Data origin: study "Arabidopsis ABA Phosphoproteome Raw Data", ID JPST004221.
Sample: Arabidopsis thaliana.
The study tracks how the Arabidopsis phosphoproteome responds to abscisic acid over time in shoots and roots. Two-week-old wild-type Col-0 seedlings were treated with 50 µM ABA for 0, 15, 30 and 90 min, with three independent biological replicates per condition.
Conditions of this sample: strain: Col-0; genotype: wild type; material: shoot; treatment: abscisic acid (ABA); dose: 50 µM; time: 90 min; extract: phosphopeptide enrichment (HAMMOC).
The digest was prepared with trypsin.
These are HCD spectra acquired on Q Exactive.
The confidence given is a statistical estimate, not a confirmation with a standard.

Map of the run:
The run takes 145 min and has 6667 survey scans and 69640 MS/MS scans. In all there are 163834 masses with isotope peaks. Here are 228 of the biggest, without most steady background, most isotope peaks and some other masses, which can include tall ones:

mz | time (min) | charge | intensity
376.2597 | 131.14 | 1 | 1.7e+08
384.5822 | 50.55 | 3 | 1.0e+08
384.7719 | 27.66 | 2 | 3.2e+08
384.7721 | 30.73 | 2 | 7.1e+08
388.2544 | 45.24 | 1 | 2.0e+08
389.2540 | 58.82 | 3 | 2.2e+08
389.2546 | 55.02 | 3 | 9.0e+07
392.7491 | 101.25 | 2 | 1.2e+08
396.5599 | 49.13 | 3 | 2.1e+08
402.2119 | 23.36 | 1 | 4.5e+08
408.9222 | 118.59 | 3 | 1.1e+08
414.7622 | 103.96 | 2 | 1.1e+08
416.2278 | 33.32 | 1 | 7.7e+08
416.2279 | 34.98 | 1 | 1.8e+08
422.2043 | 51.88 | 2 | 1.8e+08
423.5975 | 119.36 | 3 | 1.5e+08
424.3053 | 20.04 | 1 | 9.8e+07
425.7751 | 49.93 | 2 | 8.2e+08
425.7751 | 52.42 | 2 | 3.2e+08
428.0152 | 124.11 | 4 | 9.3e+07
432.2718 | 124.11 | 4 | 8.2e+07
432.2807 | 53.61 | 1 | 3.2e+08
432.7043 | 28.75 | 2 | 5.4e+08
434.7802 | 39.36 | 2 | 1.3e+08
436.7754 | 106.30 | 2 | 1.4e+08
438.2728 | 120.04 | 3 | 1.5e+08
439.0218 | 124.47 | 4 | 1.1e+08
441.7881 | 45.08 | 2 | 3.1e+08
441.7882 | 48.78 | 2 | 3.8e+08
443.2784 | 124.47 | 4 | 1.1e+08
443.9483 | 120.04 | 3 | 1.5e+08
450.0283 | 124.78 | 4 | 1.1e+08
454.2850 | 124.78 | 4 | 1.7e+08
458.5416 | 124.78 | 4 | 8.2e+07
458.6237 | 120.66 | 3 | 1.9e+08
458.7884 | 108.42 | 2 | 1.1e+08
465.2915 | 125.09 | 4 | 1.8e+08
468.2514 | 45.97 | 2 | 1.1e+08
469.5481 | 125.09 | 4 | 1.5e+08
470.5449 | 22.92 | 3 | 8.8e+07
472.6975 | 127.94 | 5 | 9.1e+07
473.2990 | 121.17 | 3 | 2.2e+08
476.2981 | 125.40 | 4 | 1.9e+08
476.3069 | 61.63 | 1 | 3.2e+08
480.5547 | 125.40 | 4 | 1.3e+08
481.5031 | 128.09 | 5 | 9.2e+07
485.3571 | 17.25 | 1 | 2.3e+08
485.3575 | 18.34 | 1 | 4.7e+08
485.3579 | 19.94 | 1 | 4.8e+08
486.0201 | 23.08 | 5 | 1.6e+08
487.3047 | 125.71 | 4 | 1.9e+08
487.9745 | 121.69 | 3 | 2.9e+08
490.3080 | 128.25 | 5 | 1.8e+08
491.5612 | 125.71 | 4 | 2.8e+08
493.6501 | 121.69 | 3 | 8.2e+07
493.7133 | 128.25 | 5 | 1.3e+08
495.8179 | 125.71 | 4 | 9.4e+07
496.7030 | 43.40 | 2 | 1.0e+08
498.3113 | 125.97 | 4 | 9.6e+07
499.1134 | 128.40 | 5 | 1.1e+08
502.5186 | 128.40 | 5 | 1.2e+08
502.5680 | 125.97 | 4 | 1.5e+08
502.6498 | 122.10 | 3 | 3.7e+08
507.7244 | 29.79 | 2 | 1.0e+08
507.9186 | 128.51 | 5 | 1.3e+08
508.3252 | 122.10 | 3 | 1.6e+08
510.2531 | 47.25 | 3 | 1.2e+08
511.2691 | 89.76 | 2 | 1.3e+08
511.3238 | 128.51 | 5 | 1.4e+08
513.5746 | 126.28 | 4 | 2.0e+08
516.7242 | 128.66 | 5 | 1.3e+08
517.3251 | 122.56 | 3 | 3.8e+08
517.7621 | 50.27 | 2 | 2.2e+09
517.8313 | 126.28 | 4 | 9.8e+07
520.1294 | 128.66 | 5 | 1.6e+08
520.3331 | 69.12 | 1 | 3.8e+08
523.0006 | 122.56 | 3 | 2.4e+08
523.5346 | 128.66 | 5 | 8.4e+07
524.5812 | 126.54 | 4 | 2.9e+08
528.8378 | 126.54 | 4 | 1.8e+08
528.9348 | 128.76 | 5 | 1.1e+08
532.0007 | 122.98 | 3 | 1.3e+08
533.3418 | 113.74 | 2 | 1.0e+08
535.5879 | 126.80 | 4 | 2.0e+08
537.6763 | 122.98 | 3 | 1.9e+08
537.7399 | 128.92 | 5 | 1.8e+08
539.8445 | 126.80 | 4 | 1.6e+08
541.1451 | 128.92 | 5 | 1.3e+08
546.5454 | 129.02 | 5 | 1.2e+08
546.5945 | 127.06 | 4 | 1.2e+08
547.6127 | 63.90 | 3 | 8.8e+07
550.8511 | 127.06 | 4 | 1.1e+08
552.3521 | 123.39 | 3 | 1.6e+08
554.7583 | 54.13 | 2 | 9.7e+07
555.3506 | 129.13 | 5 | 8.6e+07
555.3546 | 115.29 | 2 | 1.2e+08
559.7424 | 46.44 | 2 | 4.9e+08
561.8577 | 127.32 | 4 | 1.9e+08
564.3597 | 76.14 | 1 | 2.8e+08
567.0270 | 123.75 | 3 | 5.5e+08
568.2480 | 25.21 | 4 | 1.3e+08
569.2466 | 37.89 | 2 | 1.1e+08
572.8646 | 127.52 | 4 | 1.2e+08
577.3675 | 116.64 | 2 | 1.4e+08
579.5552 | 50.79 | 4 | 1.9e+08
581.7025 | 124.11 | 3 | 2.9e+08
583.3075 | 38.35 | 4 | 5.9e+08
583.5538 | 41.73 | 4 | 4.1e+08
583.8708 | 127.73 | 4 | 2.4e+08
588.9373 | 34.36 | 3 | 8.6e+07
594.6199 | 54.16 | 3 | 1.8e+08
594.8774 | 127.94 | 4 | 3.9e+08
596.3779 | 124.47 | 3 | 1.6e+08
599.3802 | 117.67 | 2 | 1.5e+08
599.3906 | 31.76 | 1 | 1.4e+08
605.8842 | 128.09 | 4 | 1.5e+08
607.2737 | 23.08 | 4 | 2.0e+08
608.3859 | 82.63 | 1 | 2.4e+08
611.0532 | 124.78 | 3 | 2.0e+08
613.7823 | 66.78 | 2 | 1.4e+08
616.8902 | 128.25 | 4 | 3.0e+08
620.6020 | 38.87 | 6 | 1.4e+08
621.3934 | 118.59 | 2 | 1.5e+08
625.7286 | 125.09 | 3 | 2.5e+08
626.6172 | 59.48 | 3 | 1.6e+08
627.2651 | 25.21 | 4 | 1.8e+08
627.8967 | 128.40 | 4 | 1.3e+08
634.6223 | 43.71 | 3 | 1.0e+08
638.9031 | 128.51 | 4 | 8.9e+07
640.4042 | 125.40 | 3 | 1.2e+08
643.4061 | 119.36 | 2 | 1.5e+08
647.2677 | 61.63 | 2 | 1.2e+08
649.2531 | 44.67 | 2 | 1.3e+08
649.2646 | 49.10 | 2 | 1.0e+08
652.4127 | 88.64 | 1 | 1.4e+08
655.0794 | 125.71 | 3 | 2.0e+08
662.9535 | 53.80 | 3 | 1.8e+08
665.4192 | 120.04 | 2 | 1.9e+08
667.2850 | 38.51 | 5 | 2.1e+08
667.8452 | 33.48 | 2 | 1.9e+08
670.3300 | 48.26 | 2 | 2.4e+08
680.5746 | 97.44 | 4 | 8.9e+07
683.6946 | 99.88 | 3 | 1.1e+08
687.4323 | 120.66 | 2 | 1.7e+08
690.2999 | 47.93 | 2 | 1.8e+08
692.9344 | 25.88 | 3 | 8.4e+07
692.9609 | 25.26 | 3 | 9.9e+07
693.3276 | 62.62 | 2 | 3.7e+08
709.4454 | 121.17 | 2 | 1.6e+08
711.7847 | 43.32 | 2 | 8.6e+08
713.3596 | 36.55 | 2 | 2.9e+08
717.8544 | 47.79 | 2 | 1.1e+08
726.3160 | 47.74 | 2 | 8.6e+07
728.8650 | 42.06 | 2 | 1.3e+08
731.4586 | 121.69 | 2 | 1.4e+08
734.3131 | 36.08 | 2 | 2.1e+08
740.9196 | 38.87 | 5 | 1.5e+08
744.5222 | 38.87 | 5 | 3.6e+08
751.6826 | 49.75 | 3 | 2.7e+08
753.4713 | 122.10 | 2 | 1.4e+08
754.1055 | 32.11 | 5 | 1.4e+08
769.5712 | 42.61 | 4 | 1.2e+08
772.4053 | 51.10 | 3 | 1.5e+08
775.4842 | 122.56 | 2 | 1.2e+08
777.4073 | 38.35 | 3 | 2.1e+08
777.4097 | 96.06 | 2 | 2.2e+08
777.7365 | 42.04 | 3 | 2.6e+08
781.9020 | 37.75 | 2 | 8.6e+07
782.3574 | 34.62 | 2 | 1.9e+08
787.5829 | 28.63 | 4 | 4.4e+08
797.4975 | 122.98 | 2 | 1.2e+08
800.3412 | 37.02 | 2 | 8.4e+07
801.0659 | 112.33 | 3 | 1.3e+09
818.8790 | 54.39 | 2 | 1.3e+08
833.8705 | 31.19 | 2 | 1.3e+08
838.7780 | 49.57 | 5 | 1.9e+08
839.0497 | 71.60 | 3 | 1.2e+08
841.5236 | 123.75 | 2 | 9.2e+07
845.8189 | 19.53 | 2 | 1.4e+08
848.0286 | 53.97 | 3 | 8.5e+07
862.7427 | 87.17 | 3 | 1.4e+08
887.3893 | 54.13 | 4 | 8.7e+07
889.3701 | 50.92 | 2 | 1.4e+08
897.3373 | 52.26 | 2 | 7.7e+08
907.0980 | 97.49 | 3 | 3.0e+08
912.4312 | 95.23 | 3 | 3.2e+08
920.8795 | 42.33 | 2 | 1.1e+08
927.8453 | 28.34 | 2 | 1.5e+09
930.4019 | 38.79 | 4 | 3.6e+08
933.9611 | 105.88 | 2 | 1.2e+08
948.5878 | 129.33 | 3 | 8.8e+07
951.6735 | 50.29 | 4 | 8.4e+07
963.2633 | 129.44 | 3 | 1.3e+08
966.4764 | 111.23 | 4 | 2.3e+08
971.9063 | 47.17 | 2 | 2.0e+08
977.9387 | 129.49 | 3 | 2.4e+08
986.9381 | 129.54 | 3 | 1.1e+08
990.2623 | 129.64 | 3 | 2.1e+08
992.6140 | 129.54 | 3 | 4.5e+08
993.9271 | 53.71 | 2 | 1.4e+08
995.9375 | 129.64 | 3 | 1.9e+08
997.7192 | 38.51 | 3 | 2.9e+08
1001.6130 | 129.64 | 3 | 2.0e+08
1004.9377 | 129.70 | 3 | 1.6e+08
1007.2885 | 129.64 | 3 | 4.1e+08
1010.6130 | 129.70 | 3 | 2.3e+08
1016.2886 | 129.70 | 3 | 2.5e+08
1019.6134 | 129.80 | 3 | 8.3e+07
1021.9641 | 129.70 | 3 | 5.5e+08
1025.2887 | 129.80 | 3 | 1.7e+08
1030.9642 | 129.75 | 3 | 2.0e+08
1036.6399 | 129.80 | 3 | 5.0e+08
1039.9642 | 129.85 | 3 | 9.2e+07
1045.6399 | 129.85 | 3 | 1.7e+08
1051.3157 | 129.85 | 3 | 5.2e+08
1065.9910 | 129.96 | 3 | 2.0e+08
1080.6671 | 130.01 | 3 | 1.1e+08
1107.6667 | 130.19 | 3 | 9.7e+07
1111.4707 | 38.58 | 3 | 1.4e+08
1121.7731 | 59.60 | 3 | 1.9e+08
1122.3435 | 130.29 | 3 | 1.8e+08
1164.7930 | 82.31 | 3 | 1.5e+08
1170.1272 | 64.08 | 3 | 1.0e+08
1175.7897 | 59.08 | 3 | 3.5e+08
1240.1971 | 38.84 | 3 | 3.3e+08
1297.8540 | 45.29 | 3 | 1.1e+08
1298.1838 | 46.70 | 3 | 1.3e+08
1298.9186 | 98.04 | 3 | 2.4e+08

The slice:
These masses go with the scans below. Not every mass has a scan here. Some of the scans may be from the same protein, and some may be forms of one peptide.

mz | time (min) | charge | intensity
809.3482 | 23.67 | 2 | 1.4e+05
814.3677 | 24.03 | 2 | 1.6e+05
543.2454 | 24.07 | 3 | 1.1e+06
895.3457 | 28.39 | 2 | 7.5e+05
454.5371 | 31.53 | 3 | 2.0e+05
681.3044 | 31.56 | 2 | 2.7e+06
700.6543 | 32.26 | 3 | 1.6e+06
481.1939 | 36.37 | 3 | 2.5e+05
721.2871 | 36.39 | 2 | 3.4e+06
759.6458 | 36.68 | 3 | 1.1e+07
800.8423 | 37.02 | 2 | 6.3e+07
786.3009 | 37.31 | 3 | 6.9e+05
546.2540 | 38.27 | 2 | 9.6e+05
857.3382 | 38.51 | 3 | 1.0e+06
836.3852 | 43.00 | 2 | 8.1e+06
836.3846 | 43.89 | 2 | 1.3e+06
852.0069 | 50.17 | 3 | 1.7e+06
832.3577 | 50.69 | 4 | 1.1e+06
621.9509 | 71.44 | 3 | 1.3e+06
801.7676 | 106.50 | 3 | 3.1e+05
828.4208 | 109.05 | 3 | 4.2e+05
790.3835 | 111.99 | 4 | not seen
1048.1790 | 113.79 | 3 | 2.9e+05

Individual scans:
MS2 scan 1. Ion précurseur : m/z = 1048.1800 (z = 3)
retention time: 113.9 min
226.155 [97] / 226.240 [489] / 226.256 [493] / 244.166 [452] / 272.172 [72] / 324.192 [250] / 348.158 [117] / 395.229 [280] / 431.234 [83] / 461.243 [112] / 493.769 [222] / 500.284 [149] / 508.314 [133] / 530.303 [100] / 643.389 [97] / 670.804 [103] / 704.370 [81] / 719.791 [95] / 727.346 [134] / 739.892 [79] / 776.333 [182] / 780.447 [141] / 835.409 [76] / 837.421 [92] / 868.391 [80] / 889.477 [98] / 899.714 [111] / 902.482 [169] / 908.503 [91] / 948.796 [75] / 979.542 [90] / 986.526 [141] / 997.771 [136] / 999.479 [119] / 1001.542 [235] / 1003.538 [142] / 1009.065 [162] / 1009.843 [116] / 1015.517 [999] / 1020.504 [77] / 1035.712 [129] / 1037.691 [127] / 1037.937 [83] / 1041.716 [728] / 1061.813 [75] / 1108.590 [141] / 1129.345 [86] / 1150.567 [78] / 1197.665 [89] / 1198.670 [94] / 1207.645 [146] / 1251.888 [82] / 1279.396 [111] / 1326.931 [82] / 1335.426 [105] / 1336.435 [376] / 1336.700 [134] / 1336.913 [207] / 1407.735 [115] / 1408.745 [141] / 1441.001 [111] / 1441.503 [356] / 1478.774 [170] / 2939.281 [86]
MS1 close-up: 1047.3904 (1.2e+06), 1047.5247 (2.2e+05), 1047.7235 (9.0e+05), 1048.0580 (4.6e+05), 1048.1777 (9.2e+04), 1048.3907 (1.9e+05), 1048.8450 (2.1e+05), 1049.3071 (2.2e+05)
Fragment matches:
431.234,y4+
530.303,y5+
643.389,y6+
780.447,y7+
908.503,y8+
979.542,y9+
1108.590,y10+
1207.645,y11+
1336.700,y12+
1407.735,y13+
704.370,y13++
1478.774,y14+
739.892,y14++
719.791,b12++
776.333,b13++
868.391,b15++
670.804,b12-H3PO4++
727.346,b13-H3PO4++
1015.517,prec-H3PO4+++
1408.745,y13+ isotope
Match: (ac)-MESNRGQGS(ph)IQQLLAAEVEAQHIVNAAR
Estimated confidence: 0.50
Next best: (ac)-MES(ph)NRGQGSIQQLLAAEVEAQHIVNAAR (confidence 0.40)
Too few site-determining ions to place the modification firmly.
Protein: GPI ethanolamine phosphate transferase 1 (AT9943_LOCUS9803, A0A7G2EHA4)

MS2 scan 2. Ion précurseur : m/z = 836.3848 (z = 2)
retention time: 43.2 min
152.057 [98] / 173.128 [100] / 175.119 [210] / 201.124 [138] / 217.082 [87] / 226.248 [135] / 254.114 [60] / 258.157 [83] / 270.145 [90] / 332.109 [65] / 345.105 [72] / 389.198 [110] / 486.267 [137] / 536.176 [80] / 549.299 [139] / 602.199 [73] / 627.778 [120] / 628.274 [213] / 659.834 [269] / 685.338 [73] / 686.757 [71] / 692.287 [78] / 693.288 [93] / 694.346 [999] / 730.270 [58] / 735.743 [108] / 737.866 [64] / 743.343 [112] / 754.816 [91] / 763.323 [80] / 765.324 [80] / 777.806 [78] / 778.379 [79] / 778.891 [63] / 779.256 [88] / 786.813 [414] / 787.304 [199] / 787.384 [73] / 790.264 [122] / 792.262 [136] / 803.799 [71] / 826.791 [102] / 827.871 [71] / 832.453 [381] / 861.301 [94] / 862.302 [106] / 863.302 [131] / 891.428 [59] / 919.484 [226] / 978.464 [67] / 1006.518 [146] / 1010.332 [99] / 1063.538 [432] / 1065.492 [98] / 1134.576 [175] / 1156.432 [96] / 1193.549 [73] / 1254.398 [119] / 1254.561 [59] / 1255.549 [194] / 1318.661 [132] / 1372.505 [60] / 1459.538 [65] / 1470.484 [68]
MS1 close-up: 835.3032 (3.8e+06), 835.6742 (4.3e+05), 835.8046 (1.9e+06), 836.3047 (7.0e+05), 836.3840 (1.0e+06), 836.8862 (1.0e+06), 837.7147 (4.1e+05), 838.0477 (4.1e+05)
Fragment matches:
175.119,y1+
549.299,y5+
832.453,y8+
919.484,y9+
1006.518,y10+
1063.538,y11+
1134.576,y12+
1318.661,y14+
659.834,y14++
694.346,y15-H3PO4++
737.866,y16-H3PO4++
827.871,prec-NH3++
173.128,int SI-CO
201.124,int SI
Match: VSS(ph)PSAGSSPSVSSSIR
Estimated confidence: 0.98
Protein: 187-kDa microtubule-associated protein AIR9 (AIR9, F4IIU4)

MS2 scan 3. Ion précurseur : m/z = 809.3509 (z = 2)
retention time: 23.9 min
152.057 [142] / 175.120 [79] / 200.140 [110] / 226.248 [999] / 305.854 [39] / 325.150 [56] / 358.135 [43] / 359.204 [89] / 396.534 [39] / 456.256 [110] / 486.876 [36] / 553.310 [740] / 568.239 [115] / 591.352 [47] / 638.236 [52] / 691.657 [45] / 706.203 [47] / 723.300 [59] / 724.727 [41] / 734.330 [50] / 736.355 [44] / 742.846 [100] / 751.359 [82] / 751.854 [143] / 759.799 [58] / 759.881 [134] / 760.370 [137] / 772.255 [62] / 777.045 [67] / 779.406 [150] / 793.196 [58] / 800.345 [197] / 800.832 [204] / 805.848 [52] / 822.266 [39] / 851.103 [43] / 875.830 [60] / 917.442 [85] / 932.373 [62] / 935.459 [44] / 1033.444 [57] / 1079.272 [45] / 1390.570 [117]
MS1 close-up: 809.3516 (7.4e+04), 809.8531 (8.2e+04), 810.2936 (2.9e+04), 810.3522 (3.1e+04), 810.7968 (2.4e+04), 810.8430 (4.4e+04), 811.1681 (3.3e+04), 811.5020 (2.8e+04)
Fragment matches:
175.120,y1+
359.204,y3+
456.256,y4+
553.310,y5+
779.406,y7+
1033.444,y9+
1390.570,y12+
935.459,y9-H3PO4+
325.150,b3-NH3+
568.239,b5-NH3+
822.266,b7-NH3+
200.140,a2+
760.370,prec-H3PO4++
800.345,prec-H2O++
800.832,prec-NH3++
358.135,int NQD
Match: QVNQDSS(ph)PEPPPSR
Estimated confidence: 0.50
Next best: QVNQDS(ph)SPEPPPSR (confidence 0.45)
Too few site-determining ions to place the modification firmly.
Protein: Ypt/Rab-GAP domain of gyp1p superfamily protein (At3g55020, F4JF82)

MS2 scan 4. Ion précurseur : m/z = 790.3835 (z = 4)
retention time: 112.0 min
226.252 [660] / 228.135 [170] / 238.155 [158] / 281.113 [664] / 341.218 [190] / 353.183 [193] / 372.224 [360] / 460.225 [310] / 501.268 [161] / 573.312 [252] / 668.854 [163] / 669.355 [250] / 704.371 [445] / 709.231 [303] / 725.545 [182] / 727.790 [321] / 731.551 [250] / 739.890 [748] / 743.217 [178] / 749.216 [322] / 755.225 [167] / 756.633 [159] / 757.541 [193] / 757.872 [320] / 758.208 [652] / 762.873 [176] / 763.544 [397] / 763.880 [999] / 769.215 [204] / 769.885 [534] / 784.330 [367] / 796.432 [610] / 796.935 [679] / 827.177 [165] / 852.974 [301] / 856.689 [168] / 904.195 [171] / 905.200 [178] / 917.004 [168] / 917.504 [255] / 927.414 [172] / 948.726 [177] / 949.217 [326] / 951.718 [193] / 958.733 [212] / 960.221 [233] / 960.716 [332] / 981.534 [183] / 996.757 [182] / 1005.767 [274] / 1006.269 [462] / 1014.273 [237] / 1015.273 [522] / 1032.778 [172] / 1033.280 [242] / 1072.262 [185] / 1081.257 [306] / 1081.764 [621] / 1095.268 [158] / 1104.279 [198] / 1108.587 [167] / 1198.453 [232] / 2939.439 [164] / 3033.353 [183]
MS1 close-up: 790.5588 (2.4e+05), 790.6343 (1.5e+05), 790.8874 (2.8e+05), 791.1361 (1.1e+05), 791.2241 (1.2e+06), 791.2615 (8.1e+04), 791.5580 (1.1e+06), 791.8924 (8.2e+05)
Fragment matches:
1108.587,y10+
668.854,y12++
704.371,y13++
739.890,y14++
796.432,y15++
852.974,y16++
917.004,y17++
1198.453,b10+
727.790,b12++
784.330,b13++
669.355,y12++ isotope
796.935,y15++ isotope
917.504,y17++ isotope
Match: (ac)-M(ox)ES(ph)NRGQGSIQQLLAAEVEAQHIVNAAR
Estimated confidence: 0.75
Next best: (ac)-M(ox)ESNRGQGS(ph)IQQLLAAEVEAQHIVNAAR (confidence 0.15)
Too few site-determining ions to place the modification firmly.
Protein: GPI ethanolamine phosphate transferase 1 (AT9943_LOCUS9803, A0A7G2EHA4)

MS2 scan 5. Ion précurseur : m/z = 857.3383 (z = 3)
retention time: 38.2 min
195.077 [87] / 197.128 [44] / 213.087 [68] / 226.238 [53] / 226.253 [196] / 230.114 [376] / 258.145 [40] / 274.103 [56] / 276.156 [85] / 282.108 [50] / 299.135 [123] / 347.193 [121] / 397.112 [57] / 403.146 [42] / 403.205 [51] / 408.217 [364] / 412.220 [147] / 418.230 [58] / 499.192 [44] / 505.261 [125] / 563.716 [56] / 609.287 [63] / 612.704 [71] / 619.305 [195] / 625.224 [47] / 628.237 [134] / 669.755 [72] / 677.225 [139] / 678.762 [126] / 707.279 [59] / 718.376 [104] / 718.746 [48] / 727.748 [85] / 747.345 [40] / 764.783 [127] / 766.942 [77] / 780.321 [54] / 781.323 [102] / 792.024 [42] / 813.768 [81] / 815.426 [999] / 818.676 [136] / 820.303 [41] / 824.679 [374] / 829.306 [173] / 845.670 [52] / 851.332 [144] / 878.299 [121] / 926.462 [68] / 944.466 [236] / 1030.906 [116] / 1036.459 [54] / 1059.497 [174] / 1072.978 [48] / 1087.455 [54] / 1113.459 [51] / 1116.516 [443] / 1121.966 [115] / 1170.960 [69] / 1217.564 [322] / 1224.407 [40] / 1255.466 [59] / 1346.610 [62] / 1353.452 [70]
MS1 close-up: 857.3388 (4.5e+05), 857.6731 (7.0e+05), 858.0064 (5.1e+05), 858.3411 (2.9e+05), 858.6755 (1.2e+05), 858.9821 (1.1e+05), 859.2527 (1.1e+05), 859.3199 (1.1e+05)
Fragment matches:
276.156,y2+
347.193,y3+
418.230,y4+
505.261,y5+
619.305,y6+
718.376,y7+
815.426,y8+
408.217,y8++
944.466,y9+
1059.497,y10+
1116.516,y11+
1217.564,y12+
609.287,y12++
1346.610,y13+
1030.906,y18++
1087.455,y19++
1170.960,y20++
230.114,b2+
397.112,b3+
625.224,b5+
781.323,b6+
1224.407,b9+
612.704,b9++
1353.452,b10+
677.225,b10++
727.748,b11++
813.768,b13++
878.299,b14++
258.145,y2-H2O+
926.462,y9-H2O+
1121.966,y20-H3PO4++
213.087,b2-NH3+
299.135,b3-H3PO4+
412.220,b4-H3PO4+
499.192,b8-H3PO4++
563.716,b9-H3PO4++
1255.466,b10-H3PO4+
628.237,b10-H3PO4++
678.762,b11-H3PO4++
718.746,b11-H2O++
707.279,b12-H3PO4++
764.783,b13-H3PO4++
829.306,b14-H3PO4++
824.679,prec-H3PO4+++
851.332,prec-H2O+++
197.128,int PV
274.103,int TGD
403.146,int ETGD
Match: TQS(ph)IDRS(ph)M(ox)EETGDEPVNSAAEK
Estimated confidence: 0.99
Protein: Uncharacterized protein T15M6.22 (T15M6.22, Q9C6G1)

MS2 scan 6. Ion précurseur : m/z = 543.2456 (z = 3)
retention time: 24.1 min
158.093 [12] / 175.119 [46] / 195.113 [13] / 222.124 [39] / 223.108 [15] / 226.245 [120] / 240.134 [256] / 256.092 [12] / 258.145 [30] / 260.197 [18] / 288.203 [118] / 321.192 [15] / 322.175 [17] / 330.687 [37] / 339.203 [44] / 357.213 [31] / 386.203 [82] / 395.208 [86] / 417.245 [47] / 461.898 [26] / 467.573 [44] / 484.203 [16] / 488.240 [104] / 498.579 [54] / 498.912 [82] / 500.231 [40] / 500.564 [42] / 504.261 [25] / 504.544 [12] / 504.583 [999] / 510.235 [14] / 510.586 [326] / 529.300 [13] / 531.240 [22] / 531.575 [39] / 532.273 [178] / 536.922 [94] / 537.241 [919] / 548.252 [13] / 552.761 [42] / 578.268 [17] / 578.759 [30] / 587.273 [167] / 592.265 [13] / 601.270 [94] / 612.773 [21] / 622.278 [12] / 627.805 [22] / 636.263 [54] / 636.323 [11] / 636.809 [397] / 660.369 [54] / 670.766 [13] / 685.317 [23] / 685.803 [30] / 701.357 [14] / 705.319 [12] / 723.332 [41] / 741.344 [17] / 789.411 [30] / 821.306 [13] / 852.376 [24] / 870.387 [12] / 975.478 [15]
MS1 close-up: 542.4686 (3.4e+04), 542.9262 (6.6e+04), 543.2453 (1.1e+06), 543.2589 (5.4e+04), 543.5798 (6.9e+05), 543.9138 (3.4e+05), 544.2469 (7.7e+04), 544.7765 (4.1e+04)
Fragment matches:
175.119,y1+
288.203,y2+
417.245,y3+
532.273,y4+
660.369,y5+
330.687,y5++
789.411,y6+
395.208,y6++
975.478,y8+
488.240,y8++
552.761,y9++
636.263,y10++
500.231,y12+++
258.145,b2+
357.213,b3+
670.766,b11++
158.093,y1-NH3+
322.175,y5-NH3++
386.203,y6-H2O++
587.273,y10-H3PO4++
636.809,y11-H3PO4++
240.134,b2-H2O+
339.203,b3-H2O+
741.344,b7-H3PO4+
821.306,b7-H2O+
870.387,b8-H3PO4+
510.586,prec-H3PO4+++
537.241,prec-H2O+++
500.564,y12+++ isotope
Match: EKVS(ph)EGEEKDELR
Estimated confidence: 0.99
Protein: Transducin/WD40 repeat-like superfamily protein (At1g29320, A0A1P8AW47)

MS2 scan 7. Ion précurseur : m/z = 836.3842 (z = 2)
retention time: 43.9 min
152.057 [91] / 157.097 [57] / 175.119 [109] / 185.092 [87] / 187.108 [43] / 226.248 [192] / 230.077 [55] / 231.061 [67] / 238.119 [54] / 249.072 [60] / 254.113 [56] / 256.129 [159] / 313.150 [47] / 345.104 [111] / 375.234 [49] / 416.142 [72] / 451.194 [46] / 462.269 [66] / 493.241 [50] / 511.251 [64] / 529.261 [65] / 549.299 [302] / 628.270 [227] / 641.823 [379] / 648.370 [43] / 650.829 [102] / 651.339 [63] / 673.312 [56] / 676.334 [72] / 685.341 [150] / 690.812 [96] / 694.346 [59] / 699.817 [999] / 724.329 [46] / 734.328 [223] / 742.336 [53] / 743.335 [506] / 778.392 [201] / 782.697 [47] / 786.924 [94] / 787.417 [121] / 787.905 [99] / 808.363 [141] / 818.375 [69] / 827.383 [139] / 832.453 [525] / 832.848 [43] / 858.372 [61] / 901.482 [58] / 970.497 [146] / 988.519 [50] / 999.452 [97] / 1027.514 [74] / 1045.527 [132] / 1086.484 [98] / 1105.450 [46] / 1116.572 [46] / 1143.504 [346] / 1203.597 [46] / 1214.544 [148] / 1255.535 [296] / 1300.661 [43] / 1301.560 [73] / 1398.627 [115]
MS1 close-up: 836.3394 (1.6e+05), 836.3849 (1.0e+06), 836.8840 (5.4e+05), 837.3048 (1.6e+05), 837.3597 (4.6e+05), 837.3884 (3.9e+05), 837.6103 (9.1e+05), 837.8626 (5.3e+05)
The same precursor as scan 2. A modification may sit on another residue here, which would move the fragments between the two sites. Shared peaks include that scan's y1+, y5+ and y8+.
Fragment matches:
175.119,y1+
375.234,y3+
462.269,y4+
549.299,y5+
648.370,y6+
832.453,y8+
999.452,y9+
1086.484,y10+
1143.504,y11+
1214.544,y12+
1398.627,y14+
699.817,y14++
743.335,y15++
187.108,b2+
529.261,b6+
673.312,b8+
901.482,y9-H3PO4+
1045.527,y11-H3PO4+
1116.572,y12-H3PO4+
1203.597,y13-H3PO4+
1300.661,y14-H3PO4+
650.829,y14-H3PO4++
690.812,y14-H2O++
694.346,y15-H3PO4++
734.328,y15-H2O++
256.129,b3-H2O+
511.251,b6-H2O+
742.336,b9-H3PO4+
1105.450,b12-H2O+
827.383,prec-H2O++
157.097,int SP-CO
185.092,int SP
313.150,int PSAG
Match: VSSPSAGSS(ph)PSVSSSIR
Estimated confidence: 0.99
Protein: 187-kDa microtubule-associated protein AIR9 (AIR9, F4IIU4)

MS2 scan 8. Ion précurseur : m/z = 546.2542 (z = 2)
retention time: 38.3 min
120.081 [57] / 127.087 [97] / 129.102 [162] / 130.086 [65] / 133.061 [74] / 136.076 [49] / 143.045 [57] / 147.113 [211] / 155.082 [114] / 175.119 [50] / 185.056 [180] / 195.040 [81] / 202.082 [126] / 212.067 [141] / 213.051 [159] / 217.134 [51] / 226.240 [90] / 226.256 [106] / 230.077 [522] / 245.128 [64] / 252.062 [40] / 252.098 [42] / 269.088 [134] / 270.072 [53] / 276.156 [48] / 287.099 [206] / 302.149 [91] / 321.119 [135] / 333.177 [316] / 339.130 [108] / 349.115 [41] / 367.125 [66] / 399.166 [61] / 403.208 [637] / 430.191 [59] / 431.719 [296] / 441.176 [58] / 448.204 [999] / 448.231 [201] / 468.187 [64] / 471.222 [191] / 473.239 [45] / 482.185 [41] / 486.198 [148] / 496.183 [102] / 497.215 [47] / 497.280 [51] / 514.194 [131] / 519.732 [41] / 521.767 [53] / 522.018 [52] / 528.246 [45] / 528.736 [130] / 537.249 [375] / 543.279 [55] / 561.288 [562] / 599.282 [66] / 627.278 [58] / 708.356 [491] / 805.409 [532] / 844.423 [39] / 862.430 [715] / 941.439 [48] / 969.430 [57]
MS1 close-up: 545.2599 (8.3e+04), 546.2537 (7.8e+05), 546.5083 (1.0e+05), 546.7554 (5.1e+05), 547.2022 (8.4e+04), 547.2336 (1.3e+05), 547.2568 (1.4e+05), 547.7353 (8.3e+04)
Fragment matches: no assignments
Match: unknown

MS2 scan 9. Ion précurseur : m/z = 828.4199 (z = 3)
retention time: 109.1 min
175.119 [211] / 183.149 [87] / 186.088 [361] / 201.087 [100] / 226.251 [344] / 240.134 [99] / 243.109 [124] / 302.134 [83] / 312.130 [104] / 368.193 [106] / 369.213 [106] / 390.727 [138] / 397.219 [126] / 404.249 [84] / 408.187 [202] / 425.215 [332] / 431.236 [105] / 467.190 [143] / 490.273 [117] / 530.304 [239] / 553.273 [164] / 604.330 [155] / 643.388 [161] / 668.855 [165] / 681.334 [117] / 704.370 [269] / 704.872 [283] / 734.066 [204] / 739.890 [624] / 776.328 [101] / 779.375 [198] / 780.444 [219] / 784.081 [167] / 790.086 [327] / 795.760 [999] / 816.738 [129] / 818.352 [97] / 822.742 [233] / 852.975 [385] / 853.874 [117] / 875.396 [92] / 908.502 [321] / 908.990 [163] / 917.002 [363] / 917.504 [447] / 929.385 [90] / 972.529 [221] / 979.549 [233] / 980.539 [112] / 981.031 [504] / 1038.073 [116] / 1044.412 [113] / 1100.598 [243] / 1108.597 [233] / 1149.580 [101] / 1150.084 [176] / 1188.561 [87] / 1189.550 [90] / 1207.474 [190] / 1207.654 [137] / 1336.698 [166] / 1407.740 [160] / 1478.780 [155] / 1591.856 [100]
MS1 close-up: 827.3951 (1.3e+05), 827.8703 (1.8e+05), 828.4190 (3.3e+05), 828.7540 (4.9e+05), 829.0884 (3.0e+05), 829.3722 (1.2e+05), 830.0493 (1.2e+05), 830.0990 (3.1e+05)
Fragment matches:
175.119,y1+
431.236,y4+
530.304,y5+
643.388,y6+
780.444,y7+
390.727,y7++
908.502,y8+
979.549,y9+
490.273,y9++
1207.654,y11+
604.330,y11++
1336.698,y12+
668.855,y12++
1407.740,y13+
704.370,y13++
1478.780,y14+
739.890,y14++
1591.856,y15+
852.975,y16++
917.002,y17++
981.031,y18++
1149.580,y21++
186.088,b2+
243.109,b3+
1100.598,y21-H3PO4++
312.130,b4-H3PO4+
425.215,b5-H3PO4+
553.273,b6-H3PO4+
681.334,b7-H3PO4+
795.760,prec-H3PO4+++
822.742,prec-NH3+++
201.087,int AE
704.872,y13++ isotope
917.504,y17++ isotope
1150.084,y21++ isotope
Match: GQGS(ph)IQQLLAAEVEAQHIVNAAR
Estimated confidence: 0.99
Protein: GPI ethanolamine phosphate transferase 1 (AT9943_LOCUS9803, A0A7G2EHA4)

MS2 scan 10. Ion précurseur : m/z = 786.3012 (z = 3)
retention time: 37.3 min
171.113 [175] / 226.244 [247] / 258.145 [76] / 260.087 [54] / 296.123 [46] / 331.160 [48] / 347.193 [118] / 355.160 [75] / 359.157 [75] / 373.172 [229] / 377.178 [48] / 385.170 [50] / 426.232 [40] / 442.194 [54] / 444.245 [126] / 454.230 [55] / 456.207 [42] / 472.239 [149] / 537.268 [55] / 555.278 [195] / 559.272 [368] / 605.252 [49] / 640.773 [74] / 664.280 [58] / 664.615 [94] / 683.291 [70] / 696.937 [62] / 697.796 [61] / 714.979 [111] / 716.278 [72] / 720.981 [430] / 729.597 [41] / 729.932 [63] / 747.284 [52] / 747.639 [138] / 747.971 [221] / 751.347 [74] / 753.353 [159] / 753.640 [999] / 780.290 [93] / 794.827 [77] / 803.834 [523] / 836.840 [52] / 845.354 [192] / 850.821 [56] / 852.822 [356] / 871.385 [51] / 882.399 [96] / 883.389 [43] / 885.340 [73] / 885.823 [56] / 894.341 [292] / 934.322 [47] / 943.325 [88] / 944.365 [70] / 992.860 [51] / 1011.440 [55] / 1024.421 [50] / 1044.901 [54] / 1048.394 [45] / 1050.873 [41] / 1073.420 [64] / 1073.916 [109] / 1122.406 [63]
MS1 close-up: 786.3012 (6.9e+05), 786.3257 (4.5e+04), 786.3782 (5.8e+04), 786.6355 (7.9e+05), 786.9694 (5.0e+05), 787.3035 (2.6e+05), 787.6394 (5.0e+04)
Fragment matches:
347.193,y3+
559.272,y5+
753.353,y7+
377.178,y7++
882.399,y8+
1011.440,y9+
852.822,y15++
943.325,y16++
992.860,y17++
729.597,y19+++
1122.406,y20++
171.113,b2+
258.145,b3+
373.172,b4+
472.239,b5+
605.252,y11-H3PO4++
640.773,y12-H3PO4++
697.796,y13-H3PO4++
803.834,y15-H3PO4++
894.341,y16-H3PO4++
934.322,y16-H2O++
1044.901,y19-H3PO4++
1073.420,y20-H3PO4++
355.160,b4-H2O+
454.230,b5-H2O+
555.278,b6-H3PO4+
850.821,b16-H3PO4++
444.245,a5+
753.640,prec-H3PO4+++
780.290,prec-H2O+++
260.087,int GSD
359.157,int GSDV
729.932,y19+++ isotope
1073.916,y20-H3PO4++ isotope
Match: LGSDVT(ph)PDNAS(ph)EEEGHPDAEK
Estimated confidence: 0.99
Protein: Ypt/Rab-GAP domain of gyp1p superfamily protein (At3g55020, F4JF82)

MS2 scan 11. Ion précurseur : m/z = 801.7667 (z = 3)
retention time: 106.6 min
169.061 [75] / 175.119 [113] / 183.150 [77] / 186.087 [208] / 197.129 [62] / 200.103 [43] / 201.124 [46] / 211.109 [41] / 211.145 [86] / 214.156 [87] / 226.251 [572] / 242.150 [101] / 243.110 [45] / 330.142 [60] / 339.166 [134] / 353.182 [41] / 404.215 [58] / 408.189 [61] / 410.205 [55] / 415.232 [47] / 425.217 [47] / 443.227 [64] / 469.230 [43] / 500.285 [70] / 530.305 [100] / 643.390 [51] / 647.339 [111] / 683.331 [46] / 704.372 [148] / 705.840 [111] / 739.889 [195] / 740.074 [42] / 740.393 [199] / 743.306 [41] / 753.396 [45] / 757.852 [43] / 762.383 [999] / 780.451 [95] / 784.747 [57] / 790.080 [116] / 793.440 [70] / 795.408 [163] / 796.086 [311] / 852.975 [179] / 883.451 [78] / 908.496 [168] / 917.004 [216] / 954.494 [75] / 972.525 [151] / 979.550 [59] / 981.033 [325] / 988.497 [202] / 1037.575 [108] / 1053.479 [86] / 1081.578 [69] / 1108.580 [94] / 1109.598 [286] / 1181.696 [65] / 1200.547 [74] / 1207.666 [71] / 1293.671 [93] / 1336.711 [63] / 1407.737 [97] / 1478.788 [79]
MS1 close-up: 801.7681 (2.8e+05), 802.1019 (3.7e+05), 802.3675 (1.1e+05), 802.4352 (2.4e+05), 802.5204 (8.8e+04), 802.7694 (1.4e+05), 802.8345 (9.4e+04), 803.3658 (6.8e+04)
Relative to scan 9, this peptide measures about 79.96 Da lighter. The peaks in common include that scan's y12+, y13+, y13++, y14+, y14++, y16++, y17++ and y18++. Moved by the same mass, divided by the ion's charge: scan 9's y21++ to 1109.598.
Fragment matches:
175.119,y1+
530.305,y5+
643.390,y6+
780.451,y7+
908.496,y8+
979.550,y9+
1108.580,y10+
1207.666,y11+
1336.711,y12+
1407.737,y13+
704.372,y13++
1478.788,y14+
739.889,y14++
852.975,y16++
917.004,y17++
981.033,y18++
1037.575,y19++
1109.598,y21++
740.074,y21+++
186.087,b2+
243.110,b3+
330.142,b4+
443.227,b5+
972.525,y18-NH3++
169.061,b2-NH3+
425.217,b5-H2O+
795.408,b8-NH3+
415.232,a5+
796.086,prec-NH3+++
200.103,int AQ
201.124,int SI
214.156,int IQ-CO
242.150,int IQ
740.393,y14++ isotope
Match: GQGSIQQLLAAEVEAQHIVNAAR
Estimated confidence: 0.99
Protein: GPI ethanolamine phosphate transferase 1 (AT9943_LOCUS9803, A0A7G2EHA4)

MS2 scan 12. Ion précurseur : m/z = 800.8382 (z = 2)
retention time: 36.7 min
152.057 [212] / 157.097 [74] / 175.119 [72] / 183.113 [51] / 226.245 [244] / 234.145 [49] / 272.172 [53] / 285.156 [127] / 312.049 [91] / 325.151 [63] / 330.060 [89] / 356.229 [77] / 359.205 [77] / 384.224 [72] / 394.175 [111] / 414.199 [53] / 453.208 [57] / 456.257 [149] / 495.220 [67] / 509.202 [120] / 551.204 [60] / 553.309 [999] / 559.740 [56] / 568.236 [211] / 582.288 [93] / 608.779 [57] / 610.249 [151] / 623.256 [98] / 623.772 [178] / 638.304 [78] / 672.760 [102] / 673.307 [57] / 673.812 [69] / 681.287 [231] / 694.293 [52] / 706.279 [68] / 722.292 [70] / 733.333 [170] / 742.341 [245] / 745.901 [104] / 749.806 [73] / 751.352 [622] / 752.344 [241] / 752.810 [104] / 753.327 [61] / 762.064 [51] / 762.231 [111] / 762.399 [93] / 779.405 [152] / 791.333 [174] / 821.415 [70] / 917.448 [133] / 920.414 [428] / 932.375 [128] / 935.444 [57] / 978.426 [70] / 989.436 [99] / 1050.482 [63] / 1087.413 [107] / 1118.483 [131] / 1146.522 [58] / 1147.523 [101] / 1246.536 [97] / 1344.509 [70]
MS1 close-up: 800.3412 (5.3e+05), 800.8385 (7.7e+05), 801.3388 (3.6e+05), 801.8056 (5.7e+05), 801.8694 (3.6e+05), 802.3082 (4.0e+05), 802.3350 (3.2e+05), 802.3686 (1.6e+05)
Fragment matches:
175.119,y1+
359.205,y3+
456.257,y4+
553.309,y5+
779.405,y7+
325.151,b3+
453.208,b4+
568.236,b5+
1050.482,y10-H3PO4+
183.113,a2+
Match: (pyro)-QVNQDSS(ph)PEPPPSR
Estimated confidence: 0.70
Next best: (pyro)-QVNQDS(ph)SPEPPPSR (confidence 0.30)
Too few site-determining ions to place the modification firmly.
Protein: Ypt/Rab-GAP domain of gyp1p superfamily protein (At3g55020, F4JF82)
Further peaks fit a co-eluting peptide: VGVGAES(ph)PAAATDC(cam)SK (2+, m/z 800.34): b2+ 157.097, y2+ 234.145, b5+ 384.224, y3+ 394.175, y4+ 509.202, y5+ 610.249, y6+ 681.287, y9+ 920.414, y10+ 1087.413, y13+ 1344.509

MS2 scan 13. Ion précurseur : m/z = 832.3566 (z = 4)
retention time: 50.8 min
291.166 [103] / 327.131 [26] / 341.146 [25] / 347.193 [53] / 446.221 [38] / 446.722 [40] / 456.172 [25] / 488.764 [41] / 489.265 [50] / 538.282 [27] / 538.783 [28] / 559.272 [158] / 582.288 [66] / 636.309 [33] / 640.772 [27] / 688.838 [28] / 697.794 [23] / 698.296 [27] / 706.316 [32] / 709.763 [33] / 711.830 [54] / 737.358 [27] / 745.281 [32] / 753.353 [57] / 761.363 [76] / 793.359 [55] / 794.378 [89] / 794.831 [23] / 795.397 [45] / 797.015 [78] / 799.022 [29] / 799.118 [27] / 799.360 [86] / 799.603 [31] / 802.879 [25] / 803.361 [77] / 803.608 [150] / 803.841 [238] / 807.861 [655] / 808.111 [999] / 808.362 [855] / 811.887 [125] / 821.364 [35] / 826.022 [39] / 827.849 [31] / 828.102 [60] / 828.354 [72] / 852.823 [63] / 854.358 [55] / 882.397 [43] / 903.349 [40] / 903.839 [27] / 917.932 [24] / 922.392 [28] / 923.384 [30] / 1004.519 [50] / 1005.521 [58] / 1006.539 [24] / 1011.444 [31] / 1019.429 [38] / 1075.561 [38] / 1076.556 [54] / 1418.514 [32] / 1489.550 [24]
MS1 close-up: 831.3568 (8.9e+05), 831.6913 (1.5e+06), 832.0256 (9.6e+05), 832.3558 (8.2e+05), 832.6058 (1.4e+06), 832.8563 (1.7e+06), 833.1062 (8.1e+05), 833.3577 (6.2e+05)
Against scan 10, the neutral mass is about 969.52 Da heavier. The peaks in common include that scan's y3+, y5+, y7+, y8+, y9+ and y15++.
Fragment matches:
347.193,y3+
559.272,y5+
753.353,y7+
882.397,y8+
1011.444,y9+
852.823,y15++
903.349,y16++
341.146,b4+
456.172,b5+
706.316,b7+
922.392,b9+
582.288,b11++
711.830,b14++
761.363,b15++
811.887,b16++
917.932,b18++
923.384,b26+++
640.772,y12-H3PO4++
697.794,y13-H3PO4++
803.841,y15-H3PO4++
854.358,y16-H3PO4++
802.879,b16-H2O++
807.861,prec-H3PO4++++
827.849,prec-H2O++++
828.102,prec-NH3++++
327.131,int PDN
698.296,y13-H3PO4++ isotope
808.111,prec-H3PO4++++ isotope
808.362,prec-H3PO4++++ 2nd isotope
828.354,prec-NH3++++ isotope
Match: GPGEDLHTDKLGSDVTPDNAS(ph)EEEGHPDAEK
Estimated confidence: 0.99
Protein: Ypt/Rab-GAP domain of gyp1p superfamily protein (At3g55020, F4JF82)

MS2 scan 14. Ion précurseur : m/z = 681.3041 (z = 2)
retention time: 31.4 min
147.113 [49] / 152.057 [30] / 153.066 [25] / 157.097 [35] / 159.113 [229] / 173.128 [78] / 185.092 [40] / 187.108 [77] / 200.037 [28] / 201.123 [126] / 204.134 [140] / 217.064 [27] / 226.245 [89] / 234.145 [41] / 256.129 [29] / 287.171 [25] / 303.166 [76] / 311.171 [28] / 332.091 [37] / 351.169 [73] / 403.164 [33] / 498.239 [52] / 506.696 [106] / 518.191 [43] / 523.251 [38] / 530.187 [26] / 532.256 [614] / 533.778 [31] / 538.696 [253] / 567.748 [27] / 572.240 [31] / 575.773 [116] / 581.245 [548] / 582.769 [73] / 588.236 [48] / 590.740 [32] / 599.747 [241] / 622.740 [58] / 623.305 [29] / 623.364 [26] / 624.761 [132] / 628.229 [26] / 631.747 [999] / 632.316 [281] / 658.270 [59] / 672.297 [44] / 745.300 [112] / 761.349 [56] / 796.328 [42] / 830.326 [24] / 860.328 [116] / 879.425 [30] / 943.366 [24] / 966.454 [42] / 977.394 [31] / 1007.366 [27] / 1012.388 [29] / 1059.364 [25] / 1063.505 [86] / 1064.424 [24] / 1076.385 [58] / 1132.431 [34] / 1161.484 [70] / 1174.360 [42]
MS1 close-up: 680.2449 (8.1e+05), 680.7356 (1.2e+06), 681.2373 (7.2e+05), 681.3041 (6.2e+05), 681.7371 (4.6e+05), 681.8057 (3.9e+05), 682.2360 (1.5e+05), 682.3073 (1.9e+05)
Fragment matches:
147.113,y1+
234.145,y2+
830.326,y7+
977.394,y8+
1064.424,y9+
1161.484,y10+
581.245,y10++
624.761,y11++
201.123,b2+
303.166,y3-H3PO4+
879.425,y8-H3PO4+
966.454,y9-H3PO4+
1063.505,y10-H3PO4+
532.256,y10-H3PO4++
572.240,y10-H2O++
575.773,y11-H3PO4++
173.128,a2+
632.316,prec-H3PO4++
672.297,prec-H2O++
157.097,int SP-CO
185.092,int SP
Match: ISPSFDDAKS(ph)SK
Estimated confidence: 0.85
Next best: ISPSFDDAKSS(ph)K (confidence 0.10)
Too few site-determining ions to place the modification firmly.
Protein: Ypt/Rab-GAP domain of gyp1p superfamily protein (At3g55020, F4JF82)

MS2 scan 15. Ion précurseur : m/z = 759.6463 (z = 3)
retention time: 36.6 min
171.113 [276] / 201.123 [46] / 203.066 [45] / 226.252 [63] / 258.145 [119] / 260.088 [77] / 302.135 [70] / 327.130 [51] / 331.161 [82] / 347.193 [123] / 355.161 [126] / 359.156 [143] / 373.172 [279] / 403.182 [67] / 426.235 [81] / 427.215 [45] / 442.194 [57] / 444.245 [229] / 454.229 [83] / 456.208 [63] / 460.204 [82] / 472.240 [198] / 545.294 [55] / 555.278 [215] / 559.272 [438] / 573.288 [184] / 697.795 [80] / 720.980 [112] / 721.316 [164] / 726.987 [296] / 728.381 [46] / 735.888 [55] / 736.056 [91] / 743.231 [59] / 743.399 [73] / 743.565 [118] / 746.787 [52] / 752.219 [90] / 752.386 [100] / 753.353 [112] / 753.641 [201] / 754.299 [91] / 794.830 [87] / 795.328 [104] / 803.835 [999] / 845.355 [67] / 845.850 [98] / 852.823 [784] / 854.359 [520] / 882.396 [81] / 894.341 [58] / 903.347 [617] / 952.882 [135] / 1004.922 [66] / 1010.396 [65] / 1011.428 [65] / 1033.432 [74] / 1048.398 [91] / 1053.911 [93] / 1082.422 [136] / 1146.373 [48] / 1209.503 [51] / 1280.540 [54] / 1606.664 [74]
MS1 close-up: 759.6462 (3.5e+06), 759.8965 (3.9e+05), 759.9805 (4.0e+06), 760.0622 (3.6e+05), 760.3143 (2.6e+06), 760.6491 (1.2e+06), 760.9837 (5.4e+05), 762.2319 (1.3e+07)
Against scan 10, the neutral mass is about 79.96 Da lighter. Recurring here: that scan's b3+, b4+, b5+, y3+, y5+, y7+, y8+ and y15++. Moved by the same mass, divided by the ion's charge: that scan's y16++ to 903.347, y17++ to 952.882, y20++ to 1082.422.
Fragment matches:
347.193,y3+
559.272,y5+
753.353,y7+
882.396,y8+
746.787,y13++
852.823,y15++
903.347,y16++
952.882,y17++
1010.396,y18++
1053.911,y19++
1082.422,y20++
171.113,b2+
258.145,b3+
373.172,b4+
472.240,b5+
573.288,b6+
1209.503,y11-H3PO4+
1280.540,y12-H3PO4+
697.795,y13-H3PO4++
1606.664,y15-H3PO4+
803.835,y15-H3PO4++
854.359,y16-H3PO4++
894.341,y16-H2O++
1004.922,y19-H3PO4++
1033.432,y20-H3PO4++
355.161,b4-H2O+
454.229,b5-H2O+
555.278,b6-H2O+
444.245,a5+
545.294,a6+
726.987,prec-H3PO4+++
753.641,prec-H2O+++
201.123,int VT
203.066,int SD
260.088,int GSD
302.135,int SDV
327.130,int PDN
359.156,int GSDV
403.182,int SDVT
Match: LGSDVTPDNAS(ph)EEEGHPDAEK
Estimated confidence: 0.99
Protein: Ypt/Rab-GAP domain of gyp1p superfamily protein (At3g55020, F4JF82)

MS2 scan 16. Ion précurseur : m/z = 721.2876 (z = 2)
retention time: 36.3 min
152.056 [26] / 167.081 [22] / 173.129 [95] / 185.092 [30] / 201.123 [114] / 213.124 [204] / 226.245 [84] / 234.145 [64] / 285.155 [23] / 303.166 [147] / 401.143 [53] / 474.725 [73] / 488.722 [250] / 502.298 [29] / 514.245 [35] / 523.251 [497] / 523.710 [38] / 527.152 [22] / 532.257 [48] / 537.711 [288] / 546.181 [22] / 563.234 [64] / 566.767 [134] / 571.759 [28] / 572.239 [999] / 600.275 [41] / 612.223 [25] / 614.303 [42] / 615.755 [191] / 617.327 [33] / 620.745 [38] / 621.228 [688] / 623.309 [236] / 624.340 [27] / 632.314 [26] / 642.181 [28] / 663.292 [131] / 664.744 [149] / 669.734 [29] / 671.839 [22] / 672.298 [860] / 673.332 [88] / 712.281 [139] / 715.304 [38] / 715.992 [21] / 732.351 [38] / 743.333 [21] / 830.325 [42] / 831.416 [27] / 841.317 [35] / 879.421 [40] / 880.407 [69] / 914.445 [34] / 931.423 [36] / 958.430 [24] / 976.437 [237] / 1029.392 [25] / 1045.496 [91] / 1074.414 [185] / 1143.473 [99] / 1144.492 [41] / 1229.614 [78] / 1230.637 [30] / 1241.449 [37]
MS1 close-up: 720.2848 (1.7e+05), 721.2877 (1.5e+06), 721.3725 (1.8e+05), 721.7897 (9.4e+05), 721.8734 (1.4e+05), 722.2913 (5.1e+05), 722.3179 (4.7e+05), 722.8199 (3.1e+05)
Relative to scan 14, this peptide measures about 79.97 Da heavier. The peaks in common include that scan's b2+, y2+ and y7+. Moved by the same mass, divided by the ion's charge: that scan's y10+ to 1241.449, y10++ to 621.228, y11++ to 664.744.
Fragment matches:
234.145,y2+
401.143,y3+
600.275,y5+
715.304,y6+
830.325,y7+
1241.449,y10+
621.228,y10++
664.744,y11++
201.123,b2+
303.166,y3-H3PO4+
502.298,y5-H3PO4+
617.327,y6-H3PO4+
732.351,y7-H3PO4+
879.421,y8-H3PO4+
523.710,y9-H3PO4++
1143.473,y10-H3PO4+
572.239,y10-H3PO4++
612.223,y10-H2O++
615.755,y11-H3PO4++
173.129,a2+
672.298,prec-H3PO4++
712.281,prec-H2O++
167.081,int SP-H2O
185.092,int SP
527.152,int PS(ph)FD
642.181,int PS(ph)FDD
Match: ISPS(ph)FDDAKS(ph)SK
Estimated confidence: 0.90
Next best: ISPS(ph)FDDAKSS(ph)K (confidence 0.10)
Too few site-determining ions to place the modification firmly.
Protein: Ypt/Rab-GAP domain of gyp1p superfamily protein (At3g55020, F4JF82)

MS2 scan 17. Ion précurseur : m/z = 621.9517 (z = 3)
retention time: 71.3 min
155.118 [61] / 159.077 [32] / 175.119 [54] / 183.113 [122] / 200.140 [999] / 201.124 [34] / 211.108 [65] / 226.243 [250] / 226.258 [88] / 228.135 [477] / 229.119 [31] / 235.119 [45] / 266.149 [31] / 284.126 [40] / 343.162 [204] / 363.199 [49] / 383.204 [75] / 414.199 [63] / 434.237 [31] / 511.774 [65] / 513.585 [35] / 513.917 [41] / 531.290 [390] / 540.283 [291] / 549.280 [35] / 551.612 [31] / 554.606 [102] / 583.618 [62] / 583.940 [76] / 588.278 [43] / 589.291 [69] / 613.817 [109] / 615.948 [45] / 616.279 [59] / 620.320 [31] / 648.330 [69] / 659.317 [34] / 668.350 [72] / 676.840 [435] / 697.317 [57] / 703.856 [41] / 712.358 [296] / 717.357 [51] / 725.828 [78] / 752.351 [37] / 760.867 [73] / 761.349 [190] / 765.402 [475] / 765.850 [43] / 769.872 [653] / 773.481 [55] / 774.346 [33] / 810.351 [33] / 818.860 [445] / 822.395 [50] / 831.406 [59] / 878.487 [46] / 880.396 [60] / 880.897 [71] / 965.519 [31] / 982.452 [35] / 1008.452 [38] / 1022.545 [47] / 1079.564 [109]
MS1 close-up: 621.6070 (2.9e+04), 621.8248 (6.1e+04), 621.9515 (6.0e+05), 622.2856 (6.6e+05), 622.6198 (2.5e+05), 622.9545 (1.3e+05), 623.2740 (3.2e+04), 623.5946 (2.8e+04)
Fragment matches:
175.119,y1+
363.199,y3+
434.237,y4+
531.290,y5+
266.149,y5++
668.350,y6+
765.402,y7+
383.204,y7++
878.487,y8+
965.519,y9+
1022.545,y10+
511.774,y10++
1079.564,y11+
540.283,y11++
613.817,y12++
697.317,y13++
725.828,y14++
761.349,y15++
818.860,y16++
583.940,y17+++
228.135,b2+
343.162,b3+
414.199,b4+
648.330,y13-H3PO4++
676.840,y14-H3PO4++
712.358,y15-H3PO4++
769.872,y16-H3PO4++
810.351,y16-NH3++
211.108,b2-NH3+
200.140,a2+
589.291,prec-H3PO4+++
615.948,prec-H2O+++
616.279,prec-NH3+++
159.077,int AS
183.113,int SL-H2O
201.124,int SL
229.119,int LD
235.119,int PH
Match: NLDAGS(ph)FGGSLPHPASTR
Estimated confidence: 0.99
Protein: Protein kinase domain-containing protein (AXX17_At4g02560, A0A178V2X7)

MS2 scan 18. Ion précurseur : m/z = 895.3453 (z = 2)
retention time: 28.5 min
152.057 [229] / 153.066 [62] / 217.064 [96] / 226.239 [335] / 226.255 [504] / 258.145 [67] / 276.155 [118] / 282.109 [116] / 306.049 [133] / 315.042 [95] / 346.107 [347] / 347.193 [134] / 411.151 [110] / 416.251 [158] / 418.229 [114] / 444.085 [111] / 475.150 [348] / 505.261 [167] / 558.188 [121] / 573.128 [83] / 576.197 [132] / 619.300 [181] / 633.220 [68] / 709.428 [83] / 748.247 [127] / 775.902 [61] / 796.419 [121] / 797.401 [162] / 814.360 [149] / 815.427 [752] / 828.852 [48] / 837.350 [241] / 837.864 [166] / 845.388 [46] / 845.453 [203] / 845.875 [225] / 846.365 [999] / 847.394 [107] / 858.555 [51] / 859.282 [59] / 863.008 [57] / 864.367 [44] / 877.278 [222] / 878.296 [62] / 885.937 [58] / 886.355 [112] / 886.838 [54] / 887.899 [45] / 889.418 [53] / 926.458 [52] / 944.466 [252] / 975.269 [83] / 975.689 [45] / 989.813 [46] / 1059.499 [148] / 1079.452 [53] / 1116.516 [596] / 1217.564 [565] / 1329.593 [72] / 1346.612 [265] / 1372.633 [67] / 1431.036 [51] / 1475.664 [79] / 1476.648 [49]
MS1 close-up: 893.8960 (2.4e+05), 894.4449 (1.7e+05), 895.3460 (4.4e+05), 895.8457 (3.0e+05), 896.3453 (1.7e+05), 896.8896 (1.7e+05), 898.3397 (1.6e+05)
Relative to scan 5, this peptide measures about 780.32 Da lighter. The peaks in common include scan 5's y5+, y6+, y8+, y9+, y10+, y11+, y12+ and y13+. Shifted by that mass: scan 5's b9+ to 444.085 (b3+ here), b10+ to 573.128 (b4+ here).
Fragment matches:
276.155,y2+
347.193,y3+
418.229,y4+
505.261,y5+
619.300,y6+
815.427,y8+
944.466,y9+
1059.499,y10+
1116.516,y11+
1217.564,y12+
1346.612,y13+
1475.664,y14+
315.042,b2+
444.085,b3+
573.128,b4+
975.269,b8+
258.145,y2-H2O+
926.458,y9-H2O+
1329.593,y13-NH3+
217.064,b2-H3PO4+
346.107,b3-H3PO4+
475.150,b4-H3PO4+
576.197,b5-H3PO4+
633.220,b6-H3PO4+
748.247,b7-H3PO4+
877.278,b8-H3PO4+
846.365,prec-H3PO4++
886.838,prec-NH3++
Match: S(ph)M(ox)EETGDEPVNSAAEK
Estimated confidence: 0.99
Protein: Uncharacterized protein T15M6.22 (T15M6.22, Q9C6G1)

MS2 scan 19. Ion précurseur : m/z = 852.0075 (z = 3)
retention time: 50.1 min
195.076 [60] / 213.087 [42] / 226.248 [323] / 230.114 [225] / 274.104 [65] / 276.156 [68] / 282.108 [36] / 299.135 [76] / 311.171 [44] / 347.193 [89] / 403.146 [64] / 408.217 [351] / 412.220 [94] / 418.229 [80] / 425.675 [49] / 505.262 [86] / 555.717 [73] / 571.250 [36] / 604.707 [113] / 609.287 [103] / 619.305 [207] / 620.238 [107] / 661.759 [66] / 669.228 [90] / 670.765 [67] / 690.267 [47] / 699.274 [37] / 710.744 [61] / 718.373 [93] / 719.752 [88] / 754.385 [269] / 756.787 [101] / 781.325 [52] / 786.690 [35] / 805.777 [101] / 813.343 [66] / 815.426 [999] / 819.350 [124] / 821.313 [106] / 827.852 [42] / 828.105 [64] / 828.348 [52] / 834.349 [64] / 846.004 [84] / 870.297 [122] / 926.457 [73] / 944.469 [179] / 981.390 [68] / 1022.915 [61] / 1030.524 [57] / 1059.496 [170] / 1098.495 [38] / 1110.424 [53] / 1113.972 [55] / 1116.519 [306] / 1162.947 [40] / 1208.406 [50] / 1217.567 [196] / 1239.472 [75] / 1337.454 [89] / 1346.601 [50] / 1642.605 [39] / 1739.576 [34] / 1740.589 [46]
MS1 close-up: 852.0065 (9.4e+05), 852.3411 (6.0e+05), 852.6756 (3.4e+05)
Relative to scan 5, the neutral mass is about 15.99 Da lighter. Recurring here: that scan's y8+, y8++, y9+, y10+, y11+, y12+, y12++ and y13+. Shifted by that mass, divided by the ion's charge: scan 5's b9+ to 1208.406, b9++ to 604.707, b10+ to 1337.454, b10++ to 669.228, b11++ to 719.752.
Fragment matches:
276.156,y2+
347.193,y3+
418.229,y4+
505.262,y5+
619.305,y6+
718.373,y7+
815.426,y8+
408.217,y8++
944.469,y9+
1059.496,y10+
1116.519,y11+
1217.567,y12+
609.287,y12++
1346.601,y13+
1022.915,y18++
1162.947,y20++
230.114,b2+
781.325,b6+
1208.406,b9+
604.707,b9++
1337.454,b10+
669.228,b10++
719.752,b11++
805.777,b13++
1739.576,b14+
870.297,b14++
926.457,y9-H2O+
1113.972,y20-H3PO4++
213.087,b2-NH3+
299.135,b3-H3PO4+
412.220,b4-H3PO4+
425.675,b7-H3PO4++
981.390,b8-H3PO4+
1110.424,b9-H3PO4+
555.717,b9-H3PO4++
1239.472,b10-H3PO4+
620.238,b10-H3PO4++
670.765,b11-H3PO4++
710.744,b11-H2O++
699.274,b12-H3PO4++
756.787,b13-H3PO4++
821.313,b14-H3PO4++
819.350,prec-H3PO4+++
846.004,prec-H2O+++
274.104,int TGD
311.171,int PVN
403.146,int ETGD
1740.589,b14+ isotope
Match: TQS(ph)IDRS(ph)MEETGDEPVNSAAEK
Estimated confidence: 0.99
Protein: Uncharacterized protein T15M6.22 (T15M6.22, Q9C6G1)

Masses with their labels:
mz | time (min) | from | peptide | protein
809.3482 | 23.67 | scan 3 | QVNQDSS(ph)PEPPPSR (site uncertain) | Ypt/Rab-GAP domain of gyp1p superfamily protein (F4JF82)
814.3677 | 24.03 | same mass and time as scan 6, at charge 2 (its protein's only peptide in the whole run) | EKVS(ph)EGEEKDELR | Transducin/WD40 repeat-like superfamily protein (A0A1P8AW47) (rests on one peptide)
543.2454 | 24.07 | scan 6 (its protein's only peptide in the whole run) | EKVS(ph)EGEEKDELR | Transducin/WD40 repeat-like superfamily protein (A0A1P8AW47) (rests on one peptide)
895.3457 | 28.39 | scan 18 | S(ph)M(ox)EETGDEPVNSAAEK | T15M6.22
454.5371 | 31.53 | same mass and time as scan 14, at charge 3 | ISPSFDDAKS(ph)SK (site uncertain) | Ypt/Rab-GAP domain of gyp1p superfamily protein (F4JF82)
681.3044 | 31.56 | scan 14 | ISPSFDDAKS(ph)SK (site uncertain) | Ypt/Rab-GAP domain of gyp1p superfamily protein (F4JF82)
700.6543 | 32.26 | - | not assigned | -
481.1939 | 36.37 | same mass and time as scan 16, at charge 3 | ISPS(ph)FDDAKS(ph)SK (site uncertain) | Ypt/Rab-GAP domain of gyp1p superfamily protein (F4JF82)
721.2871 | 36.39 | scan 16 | ISPS(ph)FDDAKS(ph)SK (site uncertain) | Ypt/Rab-GAP domain of gyp1p superfamily protein (F4JF82)
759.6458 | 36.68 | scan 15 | LGSDVTPDNAS(ph)EEEGHPDAEK | Ypt/Rab-GAP domain of gyp1p superfamily protein (F4JF82)
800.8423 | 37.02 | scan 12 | (pyro)-QVNQDSS(ph)PEPPPSR (site uncertain) | Ypt/Rab-GAP domain of gyp1p superfamily protein (F4JF82)
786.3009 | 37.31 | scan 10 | LGSDVT(ph)PDNAS(ph)EEEGHPDAEK | Ypt/Rab-GAP domain of gyp1p superfamily protein (F4JF82)
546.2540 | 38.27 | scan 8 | not assigned | -
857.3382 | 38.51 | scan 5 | TQS(ph)IDRS(ph)M(ox)EETGDEPVNSAAEK | T15M6.22
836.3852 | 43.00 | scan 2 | VSS(ph)PSAGSSPSVSSSIR | AIR9
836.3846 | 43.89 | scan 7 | VSSPSAGSS(ph)PSVSSSIR | AIR9
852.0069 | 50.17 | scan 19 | TQS(ph)IDRS(ph)MEETGDEPVNSAAEK | T15M6.22
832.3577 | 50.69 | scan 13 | GPGEDLHTDKLGSDVTPDNAS(ph)EEEGHPDAEK | Ypt/Rab-GAP domain of gyp1p superfamily protein (F4JF82)
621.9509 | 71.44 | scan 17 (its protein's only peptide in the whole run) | NLDAGS(ph)FGGSLPHPASTR | Protein kinase domain-containing protein (A0A178V2X7) (rests on one peptide)
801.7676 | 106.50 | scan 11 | GQGSIQQLLAAEVEAQHIVNAAR | GPI ethanolamine phosphate transferase 1 (A0A7G2EHA4)
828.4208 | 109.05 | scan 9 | GQGS(ph)IQQLLAAEVEAQHIVNAAR | GPI ethanolamine phosphate transferase 1 (A0A7G2EHA4)
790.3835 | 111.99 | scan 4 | (ac)-M(ox)ES(ph)NRGQGSIQQLLAAEVEAQHIVNAAR (site uncertain) | GPI ethanolamine phosphate transferase 1 (A0A7G2EHA4)
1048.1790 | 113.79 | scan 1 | (ac)-MESNRGQGS(ph)IQQLLAAEVEAQHIVNAAR (site uncertain) | GPI ethanolamine phosphate transferase 1 (A0A7G2EHA4)

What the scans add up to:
- Scans 1, 4, 9 and 11: 2 peptides of GPI ethanolamine phosphate transferase 1 (AT9943_LOCUS9803, A0A7G2EHA4). These scans cover residues 1-28 of its 1132 residues.
- Scans 3, 10, 12, 13, 14, 15 and 16: 4 peptides of Ypt/Rab-GAP domain of gyp1p superfamily protein (At3g55020, F4JF82). These scans cover residues 101-131, 175-186 and 752-765 of its 819 residues.
- Scans 5, 18 and 19: 2 peptides of Uncharacterized protein T15M6.22 (T15M6.22, Q9C6G1). These scans cover residues 453-474 of its 769 residues.